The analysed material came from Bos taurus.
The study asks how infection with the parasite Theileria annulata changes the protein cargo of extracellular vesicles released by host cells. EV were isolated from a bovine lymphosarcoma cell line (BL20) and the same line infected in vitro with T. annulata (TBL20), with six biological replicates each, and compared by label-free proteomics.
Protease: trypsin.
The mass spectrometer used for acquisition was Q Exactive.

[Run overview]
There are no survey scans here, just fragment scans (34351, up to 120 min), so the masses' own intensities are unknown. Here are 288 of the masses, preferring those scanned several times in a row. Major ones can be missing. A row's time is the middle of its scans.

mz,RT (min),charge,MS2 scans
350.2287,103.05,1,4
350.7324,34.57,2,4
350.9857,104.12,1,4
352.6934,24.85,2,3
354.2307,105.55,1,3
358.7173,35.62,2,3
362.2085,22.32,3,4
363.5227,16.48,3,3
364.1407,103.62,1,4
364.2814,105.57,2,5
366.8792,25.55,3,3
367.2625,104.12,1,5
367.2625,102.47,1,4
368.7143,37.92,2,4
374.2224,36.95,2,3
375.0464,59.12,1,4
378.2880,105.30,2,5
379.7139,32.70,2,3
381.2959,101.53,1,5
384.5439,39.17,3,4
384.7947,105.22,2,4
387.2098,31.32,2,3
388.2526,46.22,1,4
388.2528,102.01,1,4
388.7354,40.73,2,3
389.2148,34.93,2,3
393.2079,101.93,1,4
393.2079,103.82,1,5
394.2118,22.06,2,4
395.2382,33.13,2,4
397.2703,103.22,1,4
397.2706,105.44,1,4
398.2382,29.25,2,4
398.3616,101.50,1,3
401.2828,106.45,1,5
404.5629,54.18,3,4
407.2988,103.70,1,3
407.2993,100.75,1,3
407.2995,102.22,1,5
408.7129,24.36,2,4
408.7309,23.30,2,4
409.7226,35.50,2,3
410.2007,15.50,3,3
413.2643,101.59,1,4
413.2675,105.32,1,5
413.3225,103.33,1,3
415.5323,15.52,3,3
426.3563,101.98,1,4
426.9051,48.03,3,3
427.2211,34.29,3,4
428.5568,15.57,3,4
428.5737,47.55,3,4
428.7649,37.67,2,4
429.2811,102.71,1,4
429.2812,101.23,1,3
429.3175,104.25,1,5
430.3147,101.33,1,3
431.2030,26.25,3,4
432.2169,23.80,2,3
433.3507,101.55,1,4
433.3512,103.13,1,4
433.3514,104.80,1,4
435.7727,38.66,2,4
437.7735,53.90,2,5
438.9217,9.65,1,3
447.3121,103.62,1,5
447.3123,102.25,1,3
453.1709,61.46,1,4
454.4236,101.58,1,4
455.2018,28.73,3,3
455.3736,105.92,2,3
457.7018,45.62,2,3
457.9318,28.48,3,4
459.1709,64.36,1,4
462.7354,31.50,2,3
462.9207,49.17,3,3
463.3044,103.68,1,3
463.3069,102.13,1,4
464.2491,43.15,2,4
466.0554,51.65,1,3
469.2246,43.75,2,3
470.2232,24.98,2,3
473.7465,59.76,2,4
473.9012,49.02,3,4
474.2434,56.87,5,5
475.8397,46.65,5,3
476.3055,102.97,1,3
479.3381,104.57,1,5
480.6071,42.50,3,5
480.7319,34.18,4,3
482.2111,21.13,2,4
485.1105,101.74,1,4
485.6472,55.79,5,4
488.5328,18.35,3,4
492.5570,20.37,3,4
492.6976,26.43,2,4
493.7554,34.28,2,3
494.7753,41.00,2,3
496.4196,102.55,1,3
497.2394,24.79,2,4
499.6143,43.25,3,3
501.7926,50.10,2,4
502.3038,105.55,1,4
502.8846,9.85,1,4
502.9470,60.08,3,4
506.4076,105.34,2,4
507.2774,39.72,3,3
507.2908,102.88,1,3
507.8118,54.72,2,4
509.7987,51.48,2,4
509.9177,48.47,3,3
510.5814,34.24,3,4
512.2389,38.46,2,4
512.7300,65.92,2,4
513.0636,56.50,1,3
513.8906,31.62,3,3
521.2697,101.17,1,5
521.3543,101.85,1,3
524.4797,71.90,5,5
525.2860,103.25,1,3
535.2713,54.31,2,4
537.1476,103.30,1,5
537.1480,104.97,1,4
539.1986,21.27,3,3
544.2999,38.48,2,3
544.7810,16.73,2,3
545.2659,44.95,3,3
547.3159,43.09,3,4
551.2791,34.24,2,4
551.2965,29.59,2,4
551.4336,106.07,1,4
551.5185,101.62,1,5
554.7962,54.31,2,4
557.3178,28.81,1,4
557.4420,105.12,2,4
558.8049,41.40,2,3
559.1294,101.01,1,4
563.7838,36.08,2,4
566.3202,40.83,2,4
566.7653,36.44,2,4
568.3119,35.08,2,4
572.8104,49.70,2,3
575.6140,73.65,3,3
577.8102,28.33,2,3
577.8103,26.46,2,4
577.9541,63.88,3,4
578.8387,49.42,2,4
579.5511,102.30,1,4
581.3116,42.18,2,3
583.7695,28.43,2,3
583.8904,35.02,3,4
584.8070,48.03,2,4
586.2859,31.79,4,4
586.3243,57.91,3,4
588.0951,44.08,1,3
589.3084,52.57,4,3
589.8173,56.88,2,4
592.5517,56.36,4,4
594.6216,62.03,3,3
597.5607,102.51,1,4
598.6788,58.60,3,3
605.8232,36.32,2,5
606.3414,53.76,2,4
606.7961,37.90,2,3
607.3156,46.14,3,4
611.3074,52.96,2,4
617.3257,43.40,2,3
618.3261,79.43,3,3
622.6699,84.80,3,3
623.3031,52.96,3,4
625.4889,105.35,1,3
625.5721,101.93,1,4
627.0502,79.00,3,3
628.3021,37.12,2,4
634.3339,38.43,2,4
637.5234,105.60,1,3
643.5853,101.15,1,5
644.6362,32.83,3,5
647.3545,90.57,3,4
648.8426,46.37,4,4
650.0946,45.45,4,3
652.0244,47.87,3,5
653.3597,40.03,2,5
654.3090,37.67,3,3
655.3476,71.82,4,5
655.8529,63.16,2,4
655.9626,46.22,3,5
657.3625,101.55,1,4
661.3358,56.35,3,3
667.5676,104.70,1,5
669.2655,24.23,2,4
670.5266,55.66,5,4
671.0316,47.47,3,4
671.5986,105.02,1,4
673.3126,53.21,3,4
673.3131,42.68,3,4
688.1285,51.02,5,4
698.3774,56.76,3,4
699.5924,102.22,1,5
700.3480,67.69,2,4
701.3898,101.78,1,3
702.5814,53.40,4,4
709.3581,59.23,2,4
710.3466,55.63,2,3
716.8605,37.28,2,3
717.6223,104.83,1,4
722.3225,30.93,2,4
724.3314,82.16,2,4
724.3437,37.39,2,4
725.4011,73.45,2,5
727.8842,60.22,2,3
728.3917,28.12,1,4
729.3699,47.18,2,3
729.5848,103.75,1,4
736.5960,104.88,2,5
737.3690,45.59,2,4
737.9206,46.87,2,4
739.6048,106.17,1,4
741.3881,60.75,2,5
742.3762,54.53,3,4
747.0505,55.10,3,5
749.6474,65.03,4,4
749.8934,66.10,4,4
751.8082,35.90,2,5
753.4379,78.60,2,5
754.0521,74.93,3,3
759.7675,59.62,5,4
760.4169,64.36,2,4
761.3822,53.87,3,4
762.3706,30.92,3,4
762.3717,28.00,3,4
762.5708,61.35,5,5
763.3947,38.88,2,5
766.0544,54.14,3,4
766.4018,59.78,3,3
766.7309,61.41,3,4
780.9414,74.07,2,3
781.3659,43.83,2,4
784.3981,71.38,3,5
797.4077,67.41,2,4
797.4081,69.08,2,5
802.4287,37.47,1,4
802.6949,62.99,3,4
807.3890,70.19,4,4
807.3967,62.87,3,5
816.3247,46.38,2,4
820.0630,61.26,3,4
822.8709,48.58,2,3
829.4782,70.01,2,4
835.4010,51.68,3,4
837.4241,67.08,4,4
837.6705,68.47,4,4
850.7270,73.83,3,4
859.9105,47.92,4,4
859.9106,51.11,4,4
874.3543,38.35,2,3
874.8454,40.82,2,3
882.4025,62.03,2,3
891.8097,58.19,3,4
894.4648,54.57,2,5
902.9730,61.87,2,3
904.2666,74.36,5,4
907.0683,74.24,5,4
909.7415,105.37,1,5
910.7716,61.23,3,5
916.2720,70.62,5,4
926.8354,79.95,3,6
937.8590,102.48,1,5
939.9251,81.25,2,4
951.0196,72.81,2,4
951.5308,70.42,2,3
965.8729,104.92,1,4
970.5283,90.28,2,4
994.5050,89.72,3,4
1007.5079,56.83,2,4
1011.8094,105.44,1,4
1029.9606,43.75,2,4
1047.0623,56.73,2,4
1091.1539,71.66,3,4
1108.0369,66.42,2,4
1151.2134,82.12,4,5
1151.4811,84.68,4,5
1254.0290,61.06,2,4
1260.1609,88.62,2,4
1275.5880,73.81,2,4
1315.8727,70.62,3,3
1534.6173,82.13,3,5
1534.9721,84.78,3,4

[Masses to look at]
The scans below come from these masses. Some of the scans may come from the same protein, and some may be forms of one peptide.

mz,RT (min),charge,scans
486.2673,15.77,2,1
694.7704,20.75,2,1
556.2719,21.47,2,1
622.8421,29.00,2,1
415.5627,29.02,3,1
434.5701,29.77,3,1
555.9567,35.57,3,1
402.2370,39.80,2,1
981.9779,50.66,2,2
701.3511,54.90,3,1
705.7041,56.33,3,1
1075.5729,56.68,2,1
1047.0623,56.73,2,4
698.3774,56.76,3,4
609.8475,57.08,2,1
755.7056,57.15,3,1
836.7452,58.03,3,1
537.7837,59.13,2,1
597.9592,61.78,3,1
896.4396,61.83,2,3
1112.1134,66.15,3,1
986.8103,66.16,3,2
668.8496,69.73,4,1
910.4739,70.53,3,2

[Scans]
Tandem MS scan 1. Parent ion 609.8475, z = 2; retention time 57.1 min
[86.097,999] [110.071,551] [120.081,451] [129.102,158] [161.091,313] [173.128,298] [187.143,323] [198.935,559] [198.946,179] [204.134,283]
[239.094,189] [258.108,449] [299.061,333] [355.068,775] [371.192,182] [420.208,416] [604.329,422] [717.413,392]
Labelled peaks:
86.097,L/I immonium
129.102,y1-H2O
161.091,a2
204.134,y2
258.108,b3-H2O
371.192,b4-H2O
420.208,y4
604.329,y6
717.413,y7
Best match: TSSIIIALTDGK
Chance of being right: 0.90

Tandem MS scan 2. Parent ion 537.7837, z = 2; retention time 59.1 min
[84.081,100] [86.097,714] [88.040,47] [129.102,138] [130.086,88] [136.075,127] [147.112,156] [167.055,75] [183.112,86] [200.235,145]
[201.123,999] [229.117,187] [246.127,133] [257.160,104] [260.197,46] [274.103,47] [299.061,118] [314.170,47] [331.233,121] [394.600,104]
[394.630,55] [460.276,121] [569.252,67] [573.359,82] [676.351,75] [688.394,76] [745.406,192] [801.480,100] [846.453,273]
Labelled peaks:
84.081,K-NH3 immonium
86.097,L/I immonium
88.040,a1
129.102,y1-H2O
130.086,y1-NH3
147.112,y1
201.123,a2
229.117,b2
260.197,y2
274.103,internal-TGD
314.170,internal-LEA
331.233,y3
460.276,y4
573.359,y5
745.406,y7
846.453,y8
Best match: DLTGDLEALK
Chance of being right: 0.99

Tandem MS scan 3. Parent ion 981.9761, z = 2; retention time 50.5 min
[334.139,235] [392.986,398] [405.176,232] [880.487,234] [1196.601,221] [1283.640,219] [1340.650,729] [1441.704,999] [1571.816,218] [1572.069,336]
Labelled peaks:
334.139,b3-H2O
405.176,b4-H2O
880.487,y7
1196.601,y10
1283.640,y11
1340.650,y12
1441.704,y13
Best match: YSTAVTGSGC(cam)VYIQTSLR
Chance of being right: 0.90

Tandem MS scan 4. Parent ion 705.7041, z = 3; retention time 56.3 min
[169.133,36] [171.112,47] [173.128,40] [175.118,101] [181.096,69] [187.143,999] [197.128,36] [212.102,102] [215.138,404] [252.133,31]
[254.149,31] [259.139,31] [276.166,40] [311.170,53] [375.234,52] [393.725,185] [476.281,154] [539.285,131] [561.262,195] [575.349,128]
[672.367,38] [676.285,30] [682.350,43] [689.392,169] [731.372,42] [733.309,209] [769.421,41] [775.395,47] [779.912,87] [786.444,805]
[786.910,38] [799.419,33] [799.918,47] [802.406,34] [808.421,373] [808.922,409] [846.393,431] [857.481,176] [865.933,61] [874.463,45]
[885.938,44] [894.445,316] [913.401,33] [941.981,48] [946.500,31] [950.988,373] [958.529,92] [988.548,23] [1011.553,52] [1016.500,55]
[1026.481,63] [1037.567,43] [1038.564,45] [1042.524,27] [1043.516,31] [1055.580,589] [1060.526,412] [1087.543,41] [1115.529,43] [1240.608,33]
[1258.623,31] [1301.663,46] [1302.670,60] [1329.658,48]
Labelled peaks: -
Best match: unknown

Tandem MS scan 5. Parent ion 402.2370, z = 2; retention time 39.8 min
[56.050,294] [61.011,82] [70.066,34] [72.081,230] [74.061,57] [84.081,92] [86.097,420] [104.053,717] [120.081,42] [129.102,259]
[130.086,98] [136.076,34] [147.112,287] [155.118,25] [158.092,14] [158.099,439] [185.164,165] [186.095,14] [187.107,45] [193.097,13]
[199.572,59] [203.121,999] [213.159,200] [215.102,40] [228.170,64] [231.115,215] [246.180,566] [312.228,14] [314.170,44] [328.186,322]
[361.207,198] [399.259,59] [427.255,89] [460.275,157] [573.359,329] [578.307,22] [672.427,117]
Labelled peaks:
72.081,V immonium
84.081,K-NH3 immonium
86.097,L/I immonium
104.053,M immonium
129.102,y1-H2O
130.086,y1-NH3
147.112,y1
185.164,internal-VI-CO
187.107,internal-VD-CO
203.121,a2
213.159,internal-VI
215.102,internal-VD
228.170,y2-H2O
231.115,b2
246.180,y2
312.228,internal-VIV
314.170,internal-VDV
328.186,internal-IVD
361.207,y3
427.255,internal-VIVD
460.275,y4
573.359,y5
672.427,y6
Best match: MVIVDVK
Chance of being right: 0.99

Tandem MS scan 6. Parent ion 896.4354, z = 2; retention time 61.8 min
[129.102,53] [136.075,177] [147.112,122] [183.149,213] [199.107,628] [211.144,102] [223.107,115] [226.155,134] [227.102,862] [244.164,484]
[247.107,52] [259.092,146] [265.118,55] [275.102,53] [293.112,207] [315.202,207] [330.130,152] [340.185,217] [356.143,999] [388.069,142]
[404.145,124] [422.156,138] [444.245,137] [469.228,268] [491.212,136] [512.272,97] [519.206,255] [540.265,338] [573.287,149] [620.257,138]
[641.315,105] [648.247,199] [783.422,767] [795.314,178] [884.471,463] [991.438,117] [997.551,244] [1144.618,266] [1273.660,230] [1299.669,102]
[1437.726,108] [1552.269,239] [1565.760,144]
Labelled peaks:
129.102,y1-H2O
136.075,Y immonium
147.112,y1
183.149,internal-PI-CO
199.107,a2
211.144,internal-PI
226.155,y2-H2O
227.102,b2
244.164,y2
259.092,internal-EE
265.118,internal-EY-CO
275.102,internal-EY-H2O
293.112,internal-EY
315.202,y3
330.130,internal-EEA
340.185,internal-PIE
356.143,b3
404.145,internal-EEY-H2O
422.156,internal-EEY
444.245,y4
469.228,internal-PIEE
491.212,a4
519.206,b4
540.265,internal-PIEEA
573.287,y5
620.257,a5
648.247,b5
783.422,y7
795.314,b6
884.471,y8
991.438,b8-H2O
997.551,y9
1144.618,y10
1273.660,y11
1565.760,y13
Best match: PEEYEFLTPIEEAPK
Chance of being right: 0.99

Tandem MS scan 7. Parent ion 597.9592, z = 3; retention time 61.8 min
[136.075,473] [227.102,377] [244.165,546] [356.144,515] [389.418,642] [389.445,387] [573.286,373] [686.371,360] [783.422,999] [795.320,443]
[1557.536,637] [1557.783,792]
The same neutral mass as scan 6, at another charge and at about the same time. Shared peaks include scan 6's b2, b3, b6, y2, y5 and y7.
Labelled peaks:
136.075,Y immonium
227.102,b2
244.165,y2
356.144,b3
573.286,y5
686.371,y6
783.422,y7
795.320,b6
Best match: PEEYEFLTPIEEAPK
Chance of being right: 0.99

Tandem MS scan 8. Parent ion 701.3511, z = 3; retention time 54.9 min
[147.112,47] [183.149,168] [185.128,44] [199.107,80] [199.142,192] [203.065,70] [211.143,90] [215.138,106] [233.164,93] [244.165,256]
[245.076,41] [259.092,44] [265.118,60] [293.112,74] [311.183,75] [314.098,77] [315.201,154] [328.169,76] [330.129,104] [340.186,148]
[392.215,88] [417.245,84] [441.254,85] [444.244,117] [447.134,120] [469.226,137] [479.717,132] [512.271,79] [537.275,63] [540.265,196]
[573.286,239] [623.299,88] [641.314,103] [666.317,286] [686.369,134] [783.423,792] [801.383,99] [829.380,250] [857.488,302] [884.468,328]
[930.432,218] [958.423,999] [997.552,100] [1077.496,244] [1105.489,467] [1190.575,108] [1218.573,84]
Against scan 6, this peptide measures about 310.18 Da heavier. Recurring here: that scan's y1, y2, y3, y4, y5, y7, y8 and y9. Shifted by that mass: scan 6's b2 to 537.275 (b5 here), b3 to 666.317 (b6 here), b4 to 829.380 (b7 here), b5 to 958.423 (b8 here), b6 to 1105.489 (b9 here).
Labelled peaks:
147.112,y1
183.149,internal-PI-CO
199.107,internal-TP
211.143,internal-PI
215.138,internal-LT
244.165,y2
259.092,internal-EE
265.118,internal-EY-CO
293.112,internal-EY
311.183,b3
315.201,y3
330.129,internal-EEA
340.186,internal-PIE
392.215,y7++
444.244,y4
469.226,internal-PIEE
479.717,b8++
537.275,b5
540.265,internal-PIEEA
573.286,y5
666.317,b6
686.369,y6
783.423,y7
801.383,a7
829.380,b7
884.468,y8
930.432,a8
958.423,b8
997.552,y9
1077.496,a9
1105.489,b9
1190.575,a10
1218.573,b10
Best match: GPRPEEYEFLTPIEEAPK
Chance of being right: 0.99

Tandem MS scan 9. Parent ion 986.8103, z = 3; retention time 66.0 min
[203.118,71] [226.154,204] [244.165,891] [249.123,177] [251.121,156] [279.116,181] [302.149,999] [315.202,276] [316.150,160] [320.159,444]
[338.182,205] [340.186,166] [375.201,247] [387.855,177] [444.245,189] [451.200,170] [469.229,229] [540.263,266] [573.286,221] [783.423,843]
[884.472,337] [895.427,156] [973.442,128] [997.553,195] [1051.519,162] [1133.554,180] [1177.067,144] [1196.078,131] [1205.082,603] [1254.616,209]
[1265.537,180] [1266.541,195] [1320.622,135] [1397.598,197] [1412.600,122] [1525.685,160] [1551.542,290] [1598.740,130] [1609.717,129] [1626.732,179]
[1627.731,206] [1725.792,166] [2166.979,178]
Relative to scan 8, the neutral mass is about 856.38 Da heavier. Shared peaks include scan 8's y2, y3, y4, y5, y7, y8 and y9.
Labelled peaks:
226.154,y2-H2O
244.165,y2
249.123,internal-TF
251.121,internal-FM-CO
279.116,internal-FM
302.149,b3-H2O
315.202,y3
320.159,b3
340.186,internal-PIE
444.245,y4
451.200,b4
469.229,internal-PIEE
540.263,internal-PIEEA
573.286,y5
783.423,y7
884.472,y8
997.553,y9
1051.519,y18++
1196.078,y21-H2O++
1205.082,y21++
1254.616,y22++
Best match: ATFMVGSYGPRPEEYEFLTPIEEAPK
Chance of being right: 0.90

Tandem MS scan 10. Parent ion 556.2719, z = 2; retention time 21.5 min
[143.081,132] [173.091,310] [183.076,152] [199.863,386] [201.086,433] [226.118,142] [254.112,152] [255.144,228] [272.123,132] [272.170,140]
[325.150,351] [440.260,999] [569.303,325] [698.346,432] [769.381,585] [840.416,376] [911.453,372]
Labelled peaks:
143.081,internal-AA
173.091,a2
183.076,b2-H2O
201.086,b2
254.112,b3-H2O
255.144,y2-NH3
272.123,b3
272.170,y2
325.150,b4-H2O
440.260,y4
569.303,y5
698.346,y6
769.381,y7
840.416,y8
911.453,y9
Best match: EAAAAEEPAPR
Chance of being right: 0.99

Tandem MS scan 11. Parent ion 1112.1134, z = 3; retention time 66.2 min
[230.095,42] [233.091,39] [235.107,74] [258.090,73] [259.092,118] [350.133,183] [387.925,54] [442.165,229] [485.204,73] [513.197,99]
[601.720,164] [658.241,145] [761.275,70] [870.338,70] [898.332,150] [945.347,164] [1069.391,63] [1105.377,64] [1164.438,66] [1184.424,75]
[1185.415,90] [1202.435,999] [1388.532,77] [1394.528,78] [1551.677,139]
Labelled peaks:
230.095,internal-PC(cam)-CO
235.107,b2
258.090,internal-PC(cam)
259.092,internal-EE
350.133,b3
442.165,y4
485.204,a4
513.197,b4
601.720,y11++
658.241,y6
945.347,y9
1105.377,y10
1164.438,b9
1184.424,y11-H2O
1185.415,y11-NH3
1202.435,y11
1388.532,y13
1394.528,b11-H2O
Best match: AYDYYETEEFTIEEYSVPC(cam)SAESEHGND
Chance of being right: 0.90

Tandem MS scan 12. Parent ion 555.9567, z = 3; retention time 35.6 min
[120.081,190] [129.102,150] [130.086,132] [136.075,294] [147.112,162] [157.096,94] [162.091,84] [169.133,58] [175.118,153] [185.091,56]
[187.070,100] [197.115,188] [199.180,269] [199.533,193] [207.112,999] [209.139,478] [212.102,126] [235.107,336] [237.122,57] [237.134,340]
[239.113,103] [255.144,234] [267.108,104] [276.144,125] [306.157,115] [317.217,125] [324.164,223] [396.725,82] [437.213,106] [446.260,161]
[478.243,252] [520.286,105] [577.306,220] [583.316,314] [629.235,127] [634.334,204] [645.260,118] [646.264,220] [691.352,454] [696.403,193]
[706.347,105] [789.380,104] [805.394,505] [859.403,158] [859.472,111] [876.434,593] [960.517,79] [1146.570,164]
Labelled peaks:
129.102,y1-H2O
130.086,y1-NH3
136.075,Y immonium
147.112,y1
209.139,a2
237.134,b2
306.157,b3-H2O
317.217,y3
324.164,b3
437.213,internal-IHEG
446.260,y4
520.286,b5
577.306,b6
583.316,y5
696.403,y6
706.347,b7
789.380,b8-H2O
859.472,y7
960.517,y8
1146.570,y10
Best match: HVSPVGETYIHEGLK
Chance of being right: 0.99

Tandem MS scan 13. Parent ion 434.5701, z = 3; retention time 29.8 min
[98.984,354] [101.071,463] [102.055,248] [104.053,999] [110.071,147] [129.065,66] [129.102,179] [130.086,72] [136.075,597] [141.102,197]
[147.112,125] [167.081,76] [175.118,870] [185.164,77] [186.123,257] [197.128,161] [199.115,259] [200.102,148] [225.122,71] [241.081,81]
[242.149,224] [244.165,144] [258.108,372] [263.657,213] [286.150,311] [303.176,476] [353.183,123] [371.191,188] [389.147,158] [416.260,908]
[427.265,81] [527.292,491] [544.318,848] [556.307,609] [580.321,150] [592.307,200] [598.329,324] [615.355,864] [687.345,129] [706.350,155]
Labelled peaks:
101.071,Q immonium
102.055,E immonium
104.053,M immonium
141.102,b2-H2O++
175.118,y1
186.123,b1
200.102,internal-AQ
242.149,internal-LQ
258.108,internal-QE
286.150,y2-NH3
303.176,y2
353.183,internal-LQE-H2O
371.191,internal-LQE
389.147,internal-QEM
416.260,y3
427.265,b3
527.292,y4-NH3
544.318,y4
556.307,b4
598.329,y5-NH3
615.355,y5
687.345,b5
Best match: (cam)-KLQEMAQIQR
Chance of being right: 0.85

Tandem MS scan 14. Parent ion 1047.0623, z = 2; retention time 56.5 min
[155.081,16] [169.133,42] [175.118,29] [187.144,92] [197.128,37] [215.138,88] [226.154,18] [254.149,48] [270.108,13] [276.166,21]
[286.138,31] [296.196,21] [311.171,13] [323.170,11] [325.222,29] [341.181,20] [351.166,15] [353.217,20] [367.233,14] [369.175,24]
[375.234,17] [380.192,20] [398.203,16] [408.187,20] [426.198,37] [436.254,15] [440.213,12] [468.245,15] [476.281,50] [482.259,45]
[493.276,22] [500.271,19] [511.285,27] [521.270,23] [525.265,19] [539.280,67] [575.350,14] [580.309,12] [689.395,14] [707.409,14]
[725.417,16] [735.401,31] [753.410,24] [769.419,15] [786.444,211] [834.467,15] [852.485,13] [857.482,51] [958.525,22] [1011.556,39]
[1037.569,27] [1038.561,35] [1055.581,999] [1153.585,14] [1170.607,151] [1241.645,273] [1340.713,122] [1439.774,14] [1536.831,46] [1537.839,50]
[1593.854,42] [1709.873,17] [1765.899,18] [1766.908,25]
Labelled peaks:
155.081,internal-GP
175.118,y1
187.144,a2
197.128,b2-H2O
215.138,b2
254.149,internal-GPV
270.108,internal-DGP
276.166,y2
286.138,internal-LGD
296.196,internal-PVV
311.171,internal-PNV
353.217,internal-GPVV
367.233,b4-H2O
369.175,internal-DGPV
375.234,y3
476.281,y4
482.259,b5-H2O
500.271,b5
511.285,internal-PNVTV
539.280,b6-H2O
575.350,y5
580.309,internal-PTAPNV
689.395,y6
725.417,a8
735.401,b8-H2O
753.410,b8
769.419,y7-NH3
786.444,y7
834.467,b9-H2O
852.485,b9
857.482,y8
958.525,y9
1037.569,y10-H2O
1055.581,y10
1153.585,y11-NH3
1170.607,y11
1241.645,y12
1340.713,y13
1439.774,y14
1536.831,y15
1537.839,y15 M+1
1593.854,y16
1765.899,y18
1766.908,y18 M+1
Best match: TLLGDGPVVADPTAPNVTVTR
Chance of being right: 0.99

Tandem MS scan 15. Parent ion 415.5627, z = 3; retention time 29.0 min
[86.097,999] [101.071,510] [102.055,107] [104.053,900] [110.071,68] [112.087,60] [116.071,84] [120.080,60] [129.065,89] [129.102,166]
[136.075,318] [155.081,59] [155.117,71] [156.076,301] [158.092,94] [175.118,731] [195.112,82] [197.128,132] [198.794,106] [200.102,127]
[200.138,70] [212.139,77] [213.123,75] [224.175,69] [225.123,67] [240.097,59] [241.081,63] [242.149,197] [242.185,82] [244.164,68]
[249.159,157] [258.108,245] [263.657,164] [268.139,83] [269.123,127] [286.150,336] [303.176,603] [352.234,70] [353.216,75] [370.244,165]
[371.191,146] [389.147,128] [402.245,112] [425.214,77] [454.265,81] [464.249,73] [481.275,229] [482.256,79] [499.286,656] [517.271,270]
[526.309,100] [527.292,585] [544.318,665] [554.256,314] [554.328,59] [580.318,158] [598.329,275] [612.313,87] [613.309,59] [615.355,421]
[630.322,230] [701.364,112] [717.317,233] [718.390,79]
Against scan 13, the neutral mass is about 57.02 Da lighter. The peaks in common include that scan's y1, y2, y4 and y5. Shifted by that mass: that scan's b3 to 370.244, b4 to 499.286, b5 to 630.322.
Labelled peaks:
86.097,L/I immonium
101.071,Q immonium
102.055,E immonium
104.053,M immonium
112.087,R-NH3 immonium
158.092,y1-NH3
175.118,y1
200.102,internal-AQ
224.175,b2-H2O
240.097,internal-QE-H2O
242.149,internal-LQ
242.185,b2
258.108,internal-QE
286.150,y2-NH3
303.176,y2
352.234,b3-H2O
353.216,b3-NH3
370.244,b3
371.191,internal-LQE
389.147,internal-QEM
481.275,b4-H2O
482.256,b4-NH3
499.286,b4
526.309,y4-H2O
527.292,y4-NH3
544.318,y4
598.329,y5-NH3
612.313,b5-H2O
615.355,y5
630.322,b5
701.364,b6
Best match: KLQEMAQIQR
Chance of being right: 0.99

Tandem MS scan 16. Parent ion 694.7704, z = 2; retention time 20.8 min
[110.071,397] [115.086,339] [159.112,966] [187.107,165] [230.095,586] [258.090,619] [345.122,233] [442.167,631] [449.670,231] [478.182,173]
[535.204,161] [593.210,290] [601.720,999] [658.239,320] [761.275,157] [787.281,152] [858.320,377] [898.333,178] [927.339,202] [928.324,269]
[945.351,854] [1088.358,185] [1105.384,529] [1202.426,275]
Compared with scan 11, this peptide measures about 1945.79 Da lighter. Recurring here: scan 11's y4, y6, y9, y10, y11 and y11++.
Labelled peaks:
110.071,H immonium
159.112,a2
187.107,b2
230.095,internal-PC(cam)-CO
258.090,internal-PC(cam)
345.122,internal-PC(cam)S
442.167,y4
593.210,y11-NH3++
601.720,y11++
658.239,y6
787.281,y7
858.320,y8
927.339,y9-H2O
928.324,y9-NH3
945.351,y9
1088.358,y10-NH3
1105.384,y10
1202.426,y11
Best match: SVPC(cam)SAESEHGND
Chance of being right: 0.99

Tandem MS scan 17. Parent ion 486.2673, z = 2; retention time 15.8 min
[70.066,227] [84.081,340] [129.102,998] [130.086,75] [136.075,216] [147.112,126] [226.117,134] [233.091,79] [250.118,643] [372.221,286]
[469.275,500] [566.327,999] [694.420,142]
Labelled peaks:
70.066,P immonium
84.081,K-NH3 immonium
129.102,y1-H2O
130.086,y1-NH3
136.075,Y immonium
147.112,y1
226.117,internal-PQ
250.118,a2
372.221,y3
469.275,y4
566.327,y5
694.420,y6
Best match: NYKPPPQK
Chance of being right: 0.99

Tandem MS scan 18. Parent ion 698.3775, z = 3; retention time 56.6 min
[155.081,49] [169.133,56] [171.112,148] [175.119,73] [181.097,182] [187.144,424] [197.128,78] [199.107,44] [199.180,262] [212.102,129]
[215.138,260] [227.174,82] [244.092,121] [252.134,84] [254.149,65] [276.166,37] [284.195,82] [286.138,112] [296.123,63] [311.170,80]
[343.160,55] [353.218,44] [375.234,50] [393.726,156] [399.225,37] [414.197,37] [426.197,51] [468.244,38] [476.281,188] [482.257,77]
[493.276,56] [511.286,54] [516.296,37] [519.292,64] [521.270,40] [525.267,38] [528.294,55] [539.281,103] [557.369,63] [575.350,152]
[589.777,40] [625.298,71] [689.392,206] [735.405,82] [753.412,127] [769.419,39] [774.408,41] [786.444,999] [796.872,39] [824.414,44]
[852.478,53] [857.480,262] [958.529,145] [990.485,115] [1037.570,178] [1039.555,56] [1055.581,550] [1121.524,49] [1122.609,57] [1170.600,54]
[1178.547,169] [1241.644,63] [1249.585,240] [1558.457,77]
Same neutral mass as scan 14, at another charge and at about the same time. The peaks in common include that scan's y5, y6, y7, y8, y9, y10, y11 and y12.
Labelled peaks:
155.081,internal-GP
171.112,internal-LG
175.119,y1
181.097,internal-PT-H2O
187.144,a2
197.128,b2-H2O
199.107,internal-PT
199.180,internal-LL-CO
212.102,internal-PN
215.138,b2
227.174,internal-LL
254.149,internal-GPV
276.166,y2
284.195,internal-LLG
286.138,internal-LGD
311.170,internal-PNV
343.160,internal-LGDG
353.218,internal-GPVV
375.234,y3
393.726,y7++
399.225,internal-LLGD
476.281,y4
482.257,b5-H2O
511.286,internal-PNVTV
519.292,y10-H2O++
528.294,y10++
539.281,b6-H2O
575.350,y5
689.392,y6
735.405,b8-H2O
753.412,b8
769.419,y7-NH3
786.444,y7
852.478,b9
857.480,y8
958.529,y9
1037.570,y10-H2O
1055.581,y10
1170.600,y11
1241.644,y12
Best match: TLLGDGPVVADPTAPNVTVTR
Chance of being right: 0.99

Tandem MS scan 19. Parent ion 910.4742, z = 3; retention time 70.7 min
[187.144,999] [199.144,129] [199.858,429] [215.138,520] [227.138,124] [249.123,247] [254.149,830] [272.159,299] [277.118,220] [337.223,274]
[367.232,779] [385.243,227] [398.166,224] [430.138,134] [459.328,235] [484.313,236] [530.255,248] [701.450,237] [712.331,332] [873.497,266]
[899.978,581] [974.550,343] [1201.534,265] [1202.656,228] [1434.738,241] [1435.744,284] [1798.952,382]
Labelled peaks:
187.144,internal-TL-CO
215.138,internal-TL
254.149,b2-H2O
272.159,b2
367.232,b3-H2O
385.243,b3
459.328,y4
484.313,b4
701.450,y6
873.497,y8
899.978,y17++
974.550,y9
1202.656,y11
1434.738,y13
1435.744,y13 M+1
1798.952,y17
Best match: (cam)-LTLVC(cam)ESAPGPITMDLTGDLEALKK
Chance of being right: 0.40

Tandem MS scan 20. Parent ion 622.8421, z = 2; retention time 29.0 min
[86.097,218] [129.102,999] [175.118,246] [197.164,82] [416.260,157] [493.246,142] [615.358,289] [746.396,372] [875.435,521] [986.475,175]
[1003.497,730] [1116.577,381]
Relative to scan 13, the neutral mass is about 57.02 Da lighter. Recurring here: that scan's y1, y3 and y5.
Labelled peaks:
86.097,L/I immonium
175.118,y1
416.260,y3
493.246,y8-H2O++
615.358,y5
746.396,y6
875.435,y7
986.475,y8-NH3
1003.497,y8
1116.577,y9
Best match: KLQEMAQIQR
Chance of being right: 0.99

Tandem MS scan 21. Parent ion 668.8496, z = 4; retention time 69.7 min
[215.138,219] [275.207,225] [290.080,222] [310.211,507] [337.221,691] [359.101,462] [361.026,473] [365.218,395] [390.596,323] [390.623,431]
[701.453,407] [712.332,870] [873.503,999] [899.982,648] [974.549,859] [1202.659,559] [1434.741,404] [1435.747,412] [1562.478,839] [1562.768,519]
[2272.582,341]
Labelled peaks:
215.138,b2
275.207,y2
290.080,internal-C(cam)E
310.211,b3-H2O
365.218,internal-PGPI
701.453,y6
873.503,y8
899.982,y17++
974.549,y9
1202.659,y11
1434.741,y13
1435.747,y13 M+1
Best match: LTLVC(cam)ESAPGPITMDLTGDLEALKK
Chance of being right: 0.90

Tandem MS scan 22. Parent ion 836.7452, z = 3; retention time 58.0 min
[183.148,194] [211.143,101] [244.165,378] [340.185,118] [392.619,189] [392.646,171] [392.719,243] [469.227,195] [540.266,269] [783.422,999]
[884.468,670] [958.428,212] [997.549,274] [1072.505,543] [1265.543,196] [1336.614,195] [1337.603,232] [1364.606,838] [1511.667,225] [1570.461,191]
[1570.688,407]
Compared with scan 8, the neutral mass is about 406.18 Da heavier. The peaks in common include scan 8's y2, y7, y8 and y9. Moved by the same mass: that scan's b6 to 1072.505 (b10 here), b8 to 1364.606 (b12 here), b9 to 1511.667 (b13 here).
Labelled peaks:
183.148,internal-PI-CO
211.143,internal-PI
244.165,y2
340.185,internal-PIE
469.227,internal-PIEE
540.266,internal-PIEEA
783.422,y7
884.468,y8
997.549,y9
1072.505,b10
1336.614,a12
1364.606,b12
1511.667,b13
Best match: VGSYGPRPEEYEFLTPIEEAPK
Chance of being right: 0.90

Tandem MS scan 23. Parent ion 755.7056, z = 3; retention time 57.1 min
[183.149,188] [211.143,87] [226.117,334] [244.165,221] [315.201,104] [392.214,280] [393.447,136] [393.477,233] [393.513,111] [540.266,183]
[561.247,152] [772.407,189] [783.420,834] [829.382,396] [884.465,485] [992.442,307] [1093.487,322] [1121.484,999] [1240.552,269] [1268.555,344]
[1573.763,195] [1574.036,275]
Compared with scan 8, the neutral mass is about 163.06 Da heavier. The peaks in common include that scan's y2, y3, y7, y7++ and y8. Shifted by that mass, divided by the ion's charge: that scan's b6 to 829.382 (b7 here), b7 to 992.442 (b8 here), b8 to 1121.484 (b9 here), b8++ to 561.247 (b9++ here), b9 to 1268.555 (b10 here).
Labelled peaks:
183.149,internal-PI-CO
211.143,internal-PI
244.165,y2
315.201,y3
392.214,y7++
540.266,internal-PIEEA
561.247,b9++
783.420,y7
829.382,b7
884.465,y8
992.442,b8
1093.487,a9
1121.484,b9
1240.552,a10
1268.555,b10
Best match: YGPRPEEYEFLTPIEEAPK
Chance of being right: 0.90

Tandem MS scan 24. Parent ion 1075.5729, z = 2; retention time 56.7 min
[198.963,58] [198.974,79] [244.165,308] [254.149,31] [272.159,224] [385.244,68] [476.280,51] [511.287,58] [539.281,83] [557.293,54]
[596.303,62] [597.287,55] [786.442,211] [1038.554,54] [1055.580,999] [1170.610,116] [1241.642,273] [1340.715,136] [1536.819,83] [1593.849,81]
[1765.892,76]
Against scan 18, the neutral mass is about 57.02 Da heavier. Recurring here: that scan's y4, y7, y10, y11 and y12. Moved by the same mass: that scan's b2 to 272.159.
Labelled peaks:
244.165,a2
254.149,b2-H2O
272.159,b2
385.244,b3
476.280,y4
511.287,internal-PNVTV
539.281,b5-H2O
557.293,b5
596.303,b6-H2O
786.442,y7
1038.554,y10-NH3
1055.580,y10
1170.610,y11
1241.642,y12
1340.715,y13
1536.819,y15
1593.849,y16
1765.892,y18
Best match: (cam)-TLLGDGPVVADPTAPNVTVTR
Chance of being right: 0.70

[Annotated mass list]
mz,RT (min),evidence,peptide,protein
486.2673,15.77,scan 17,NYKPPPQK,ARHGDIB
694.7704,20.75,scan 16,SVPC(cam)SAESEHGND,Pregnancy zone protein (F1MJK3)
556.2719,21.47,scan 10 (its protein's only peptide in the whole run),EAAAAEEPAPR,NAP1L4 (rests on one peptide)
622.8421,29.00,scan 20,KLQEMAQIQR,Pregnancy zone protein (F1MJK3)
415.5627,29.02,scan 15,KLQEMAQIQR,Pregnancy zone protein (F1MJK3)
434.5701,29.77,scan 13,(cam)-KLQEMAQIQR,Pregnancy zone protein (F1MJK3)
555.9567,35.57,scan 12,HVSPVGETYIHEGLK,ANTXR2
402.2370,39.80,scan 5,MVIVDVK,Pregnancy zone protein (F1MJK3)
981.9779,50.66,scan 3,YSTAVTGSGC(cam)VYIQTSLR,Pregnancy zone protein (F1MJK3)
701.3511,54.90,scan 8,GPRPEEYEFLTPIEEAPK,ARHGDIB
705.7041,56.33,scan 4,no label,-
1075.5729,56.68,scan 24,(cam)-TLLGDGPVVADPTAPNVTVTR (uncertain),"ARHGDIB, if the peptide is right"
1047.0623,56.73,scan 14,TLLGDGPVVADPTAPNVTVTR,ARHGDIB
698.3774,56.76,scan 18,TLLGDGPVVADPTAPNVTVTR,ARHGDIB
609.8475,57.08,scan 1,TSSIIIALTDGK,ANTXR2
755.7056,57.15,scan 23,YGPRPEEYEFLTPIEEAPK,ARHGDIB
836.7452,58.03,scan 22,VGSYGPRPEEYEFLTPIEEAPK,ARHGDIB
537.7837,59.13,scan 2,DLTGDLEALK,ARHGDIB
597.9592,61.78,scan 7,PEEYEFLTPIEEAPK,ARHGDIB
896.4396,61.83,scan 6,PEEYEFLTPIEEAPK,ARHGDIB
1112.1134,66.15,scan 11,AYDYYETEEFTIEEYSVPC(cam)SAESEHGND,Pregnancy zone protein (F1MJK3)
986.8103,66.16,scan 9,ATFMVGSYGPRPEEYEFLTPIEEAPK,ARHGDIB
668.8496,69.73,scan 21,LTLVC(cam)ESAPGPITMDLTGDLEALKK,ARHGDIB
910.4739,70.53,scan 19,(cam)-LTLVC(cam)ESAPGPITMDLTGDLEALKK (only a guess),"ARHGDIB, if the peptide is right"

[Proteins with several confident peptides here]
- Scans 1 and 12: 2 peptides of Anthrax toxin receptor (ANTXR2, A0AAA9RZM4). These scans cover residues 111-125 and 139-150 of its 516 residues.
- Scans 2, 6, 7, 8, 9, 14, 17, 18, 21, 22 and 23: 9 peptides of Rho GDP-dissociation inhibitor 2 (ARHGDIB, Q9TU03). These scans cover residues 22-29, 50-95 and 138-163 of its 200 residues. Scans 19 and 24 may belong here too.
- Scans 3, 5, 11, 13, 15, 16 and 20: 5 peptides of Pregnancy zone protein (LOC506828, F1MJK3). These scans cover residues 1326-1343, 1393-1399, 1413-1422 and 1464-1491 of its 1491 residues.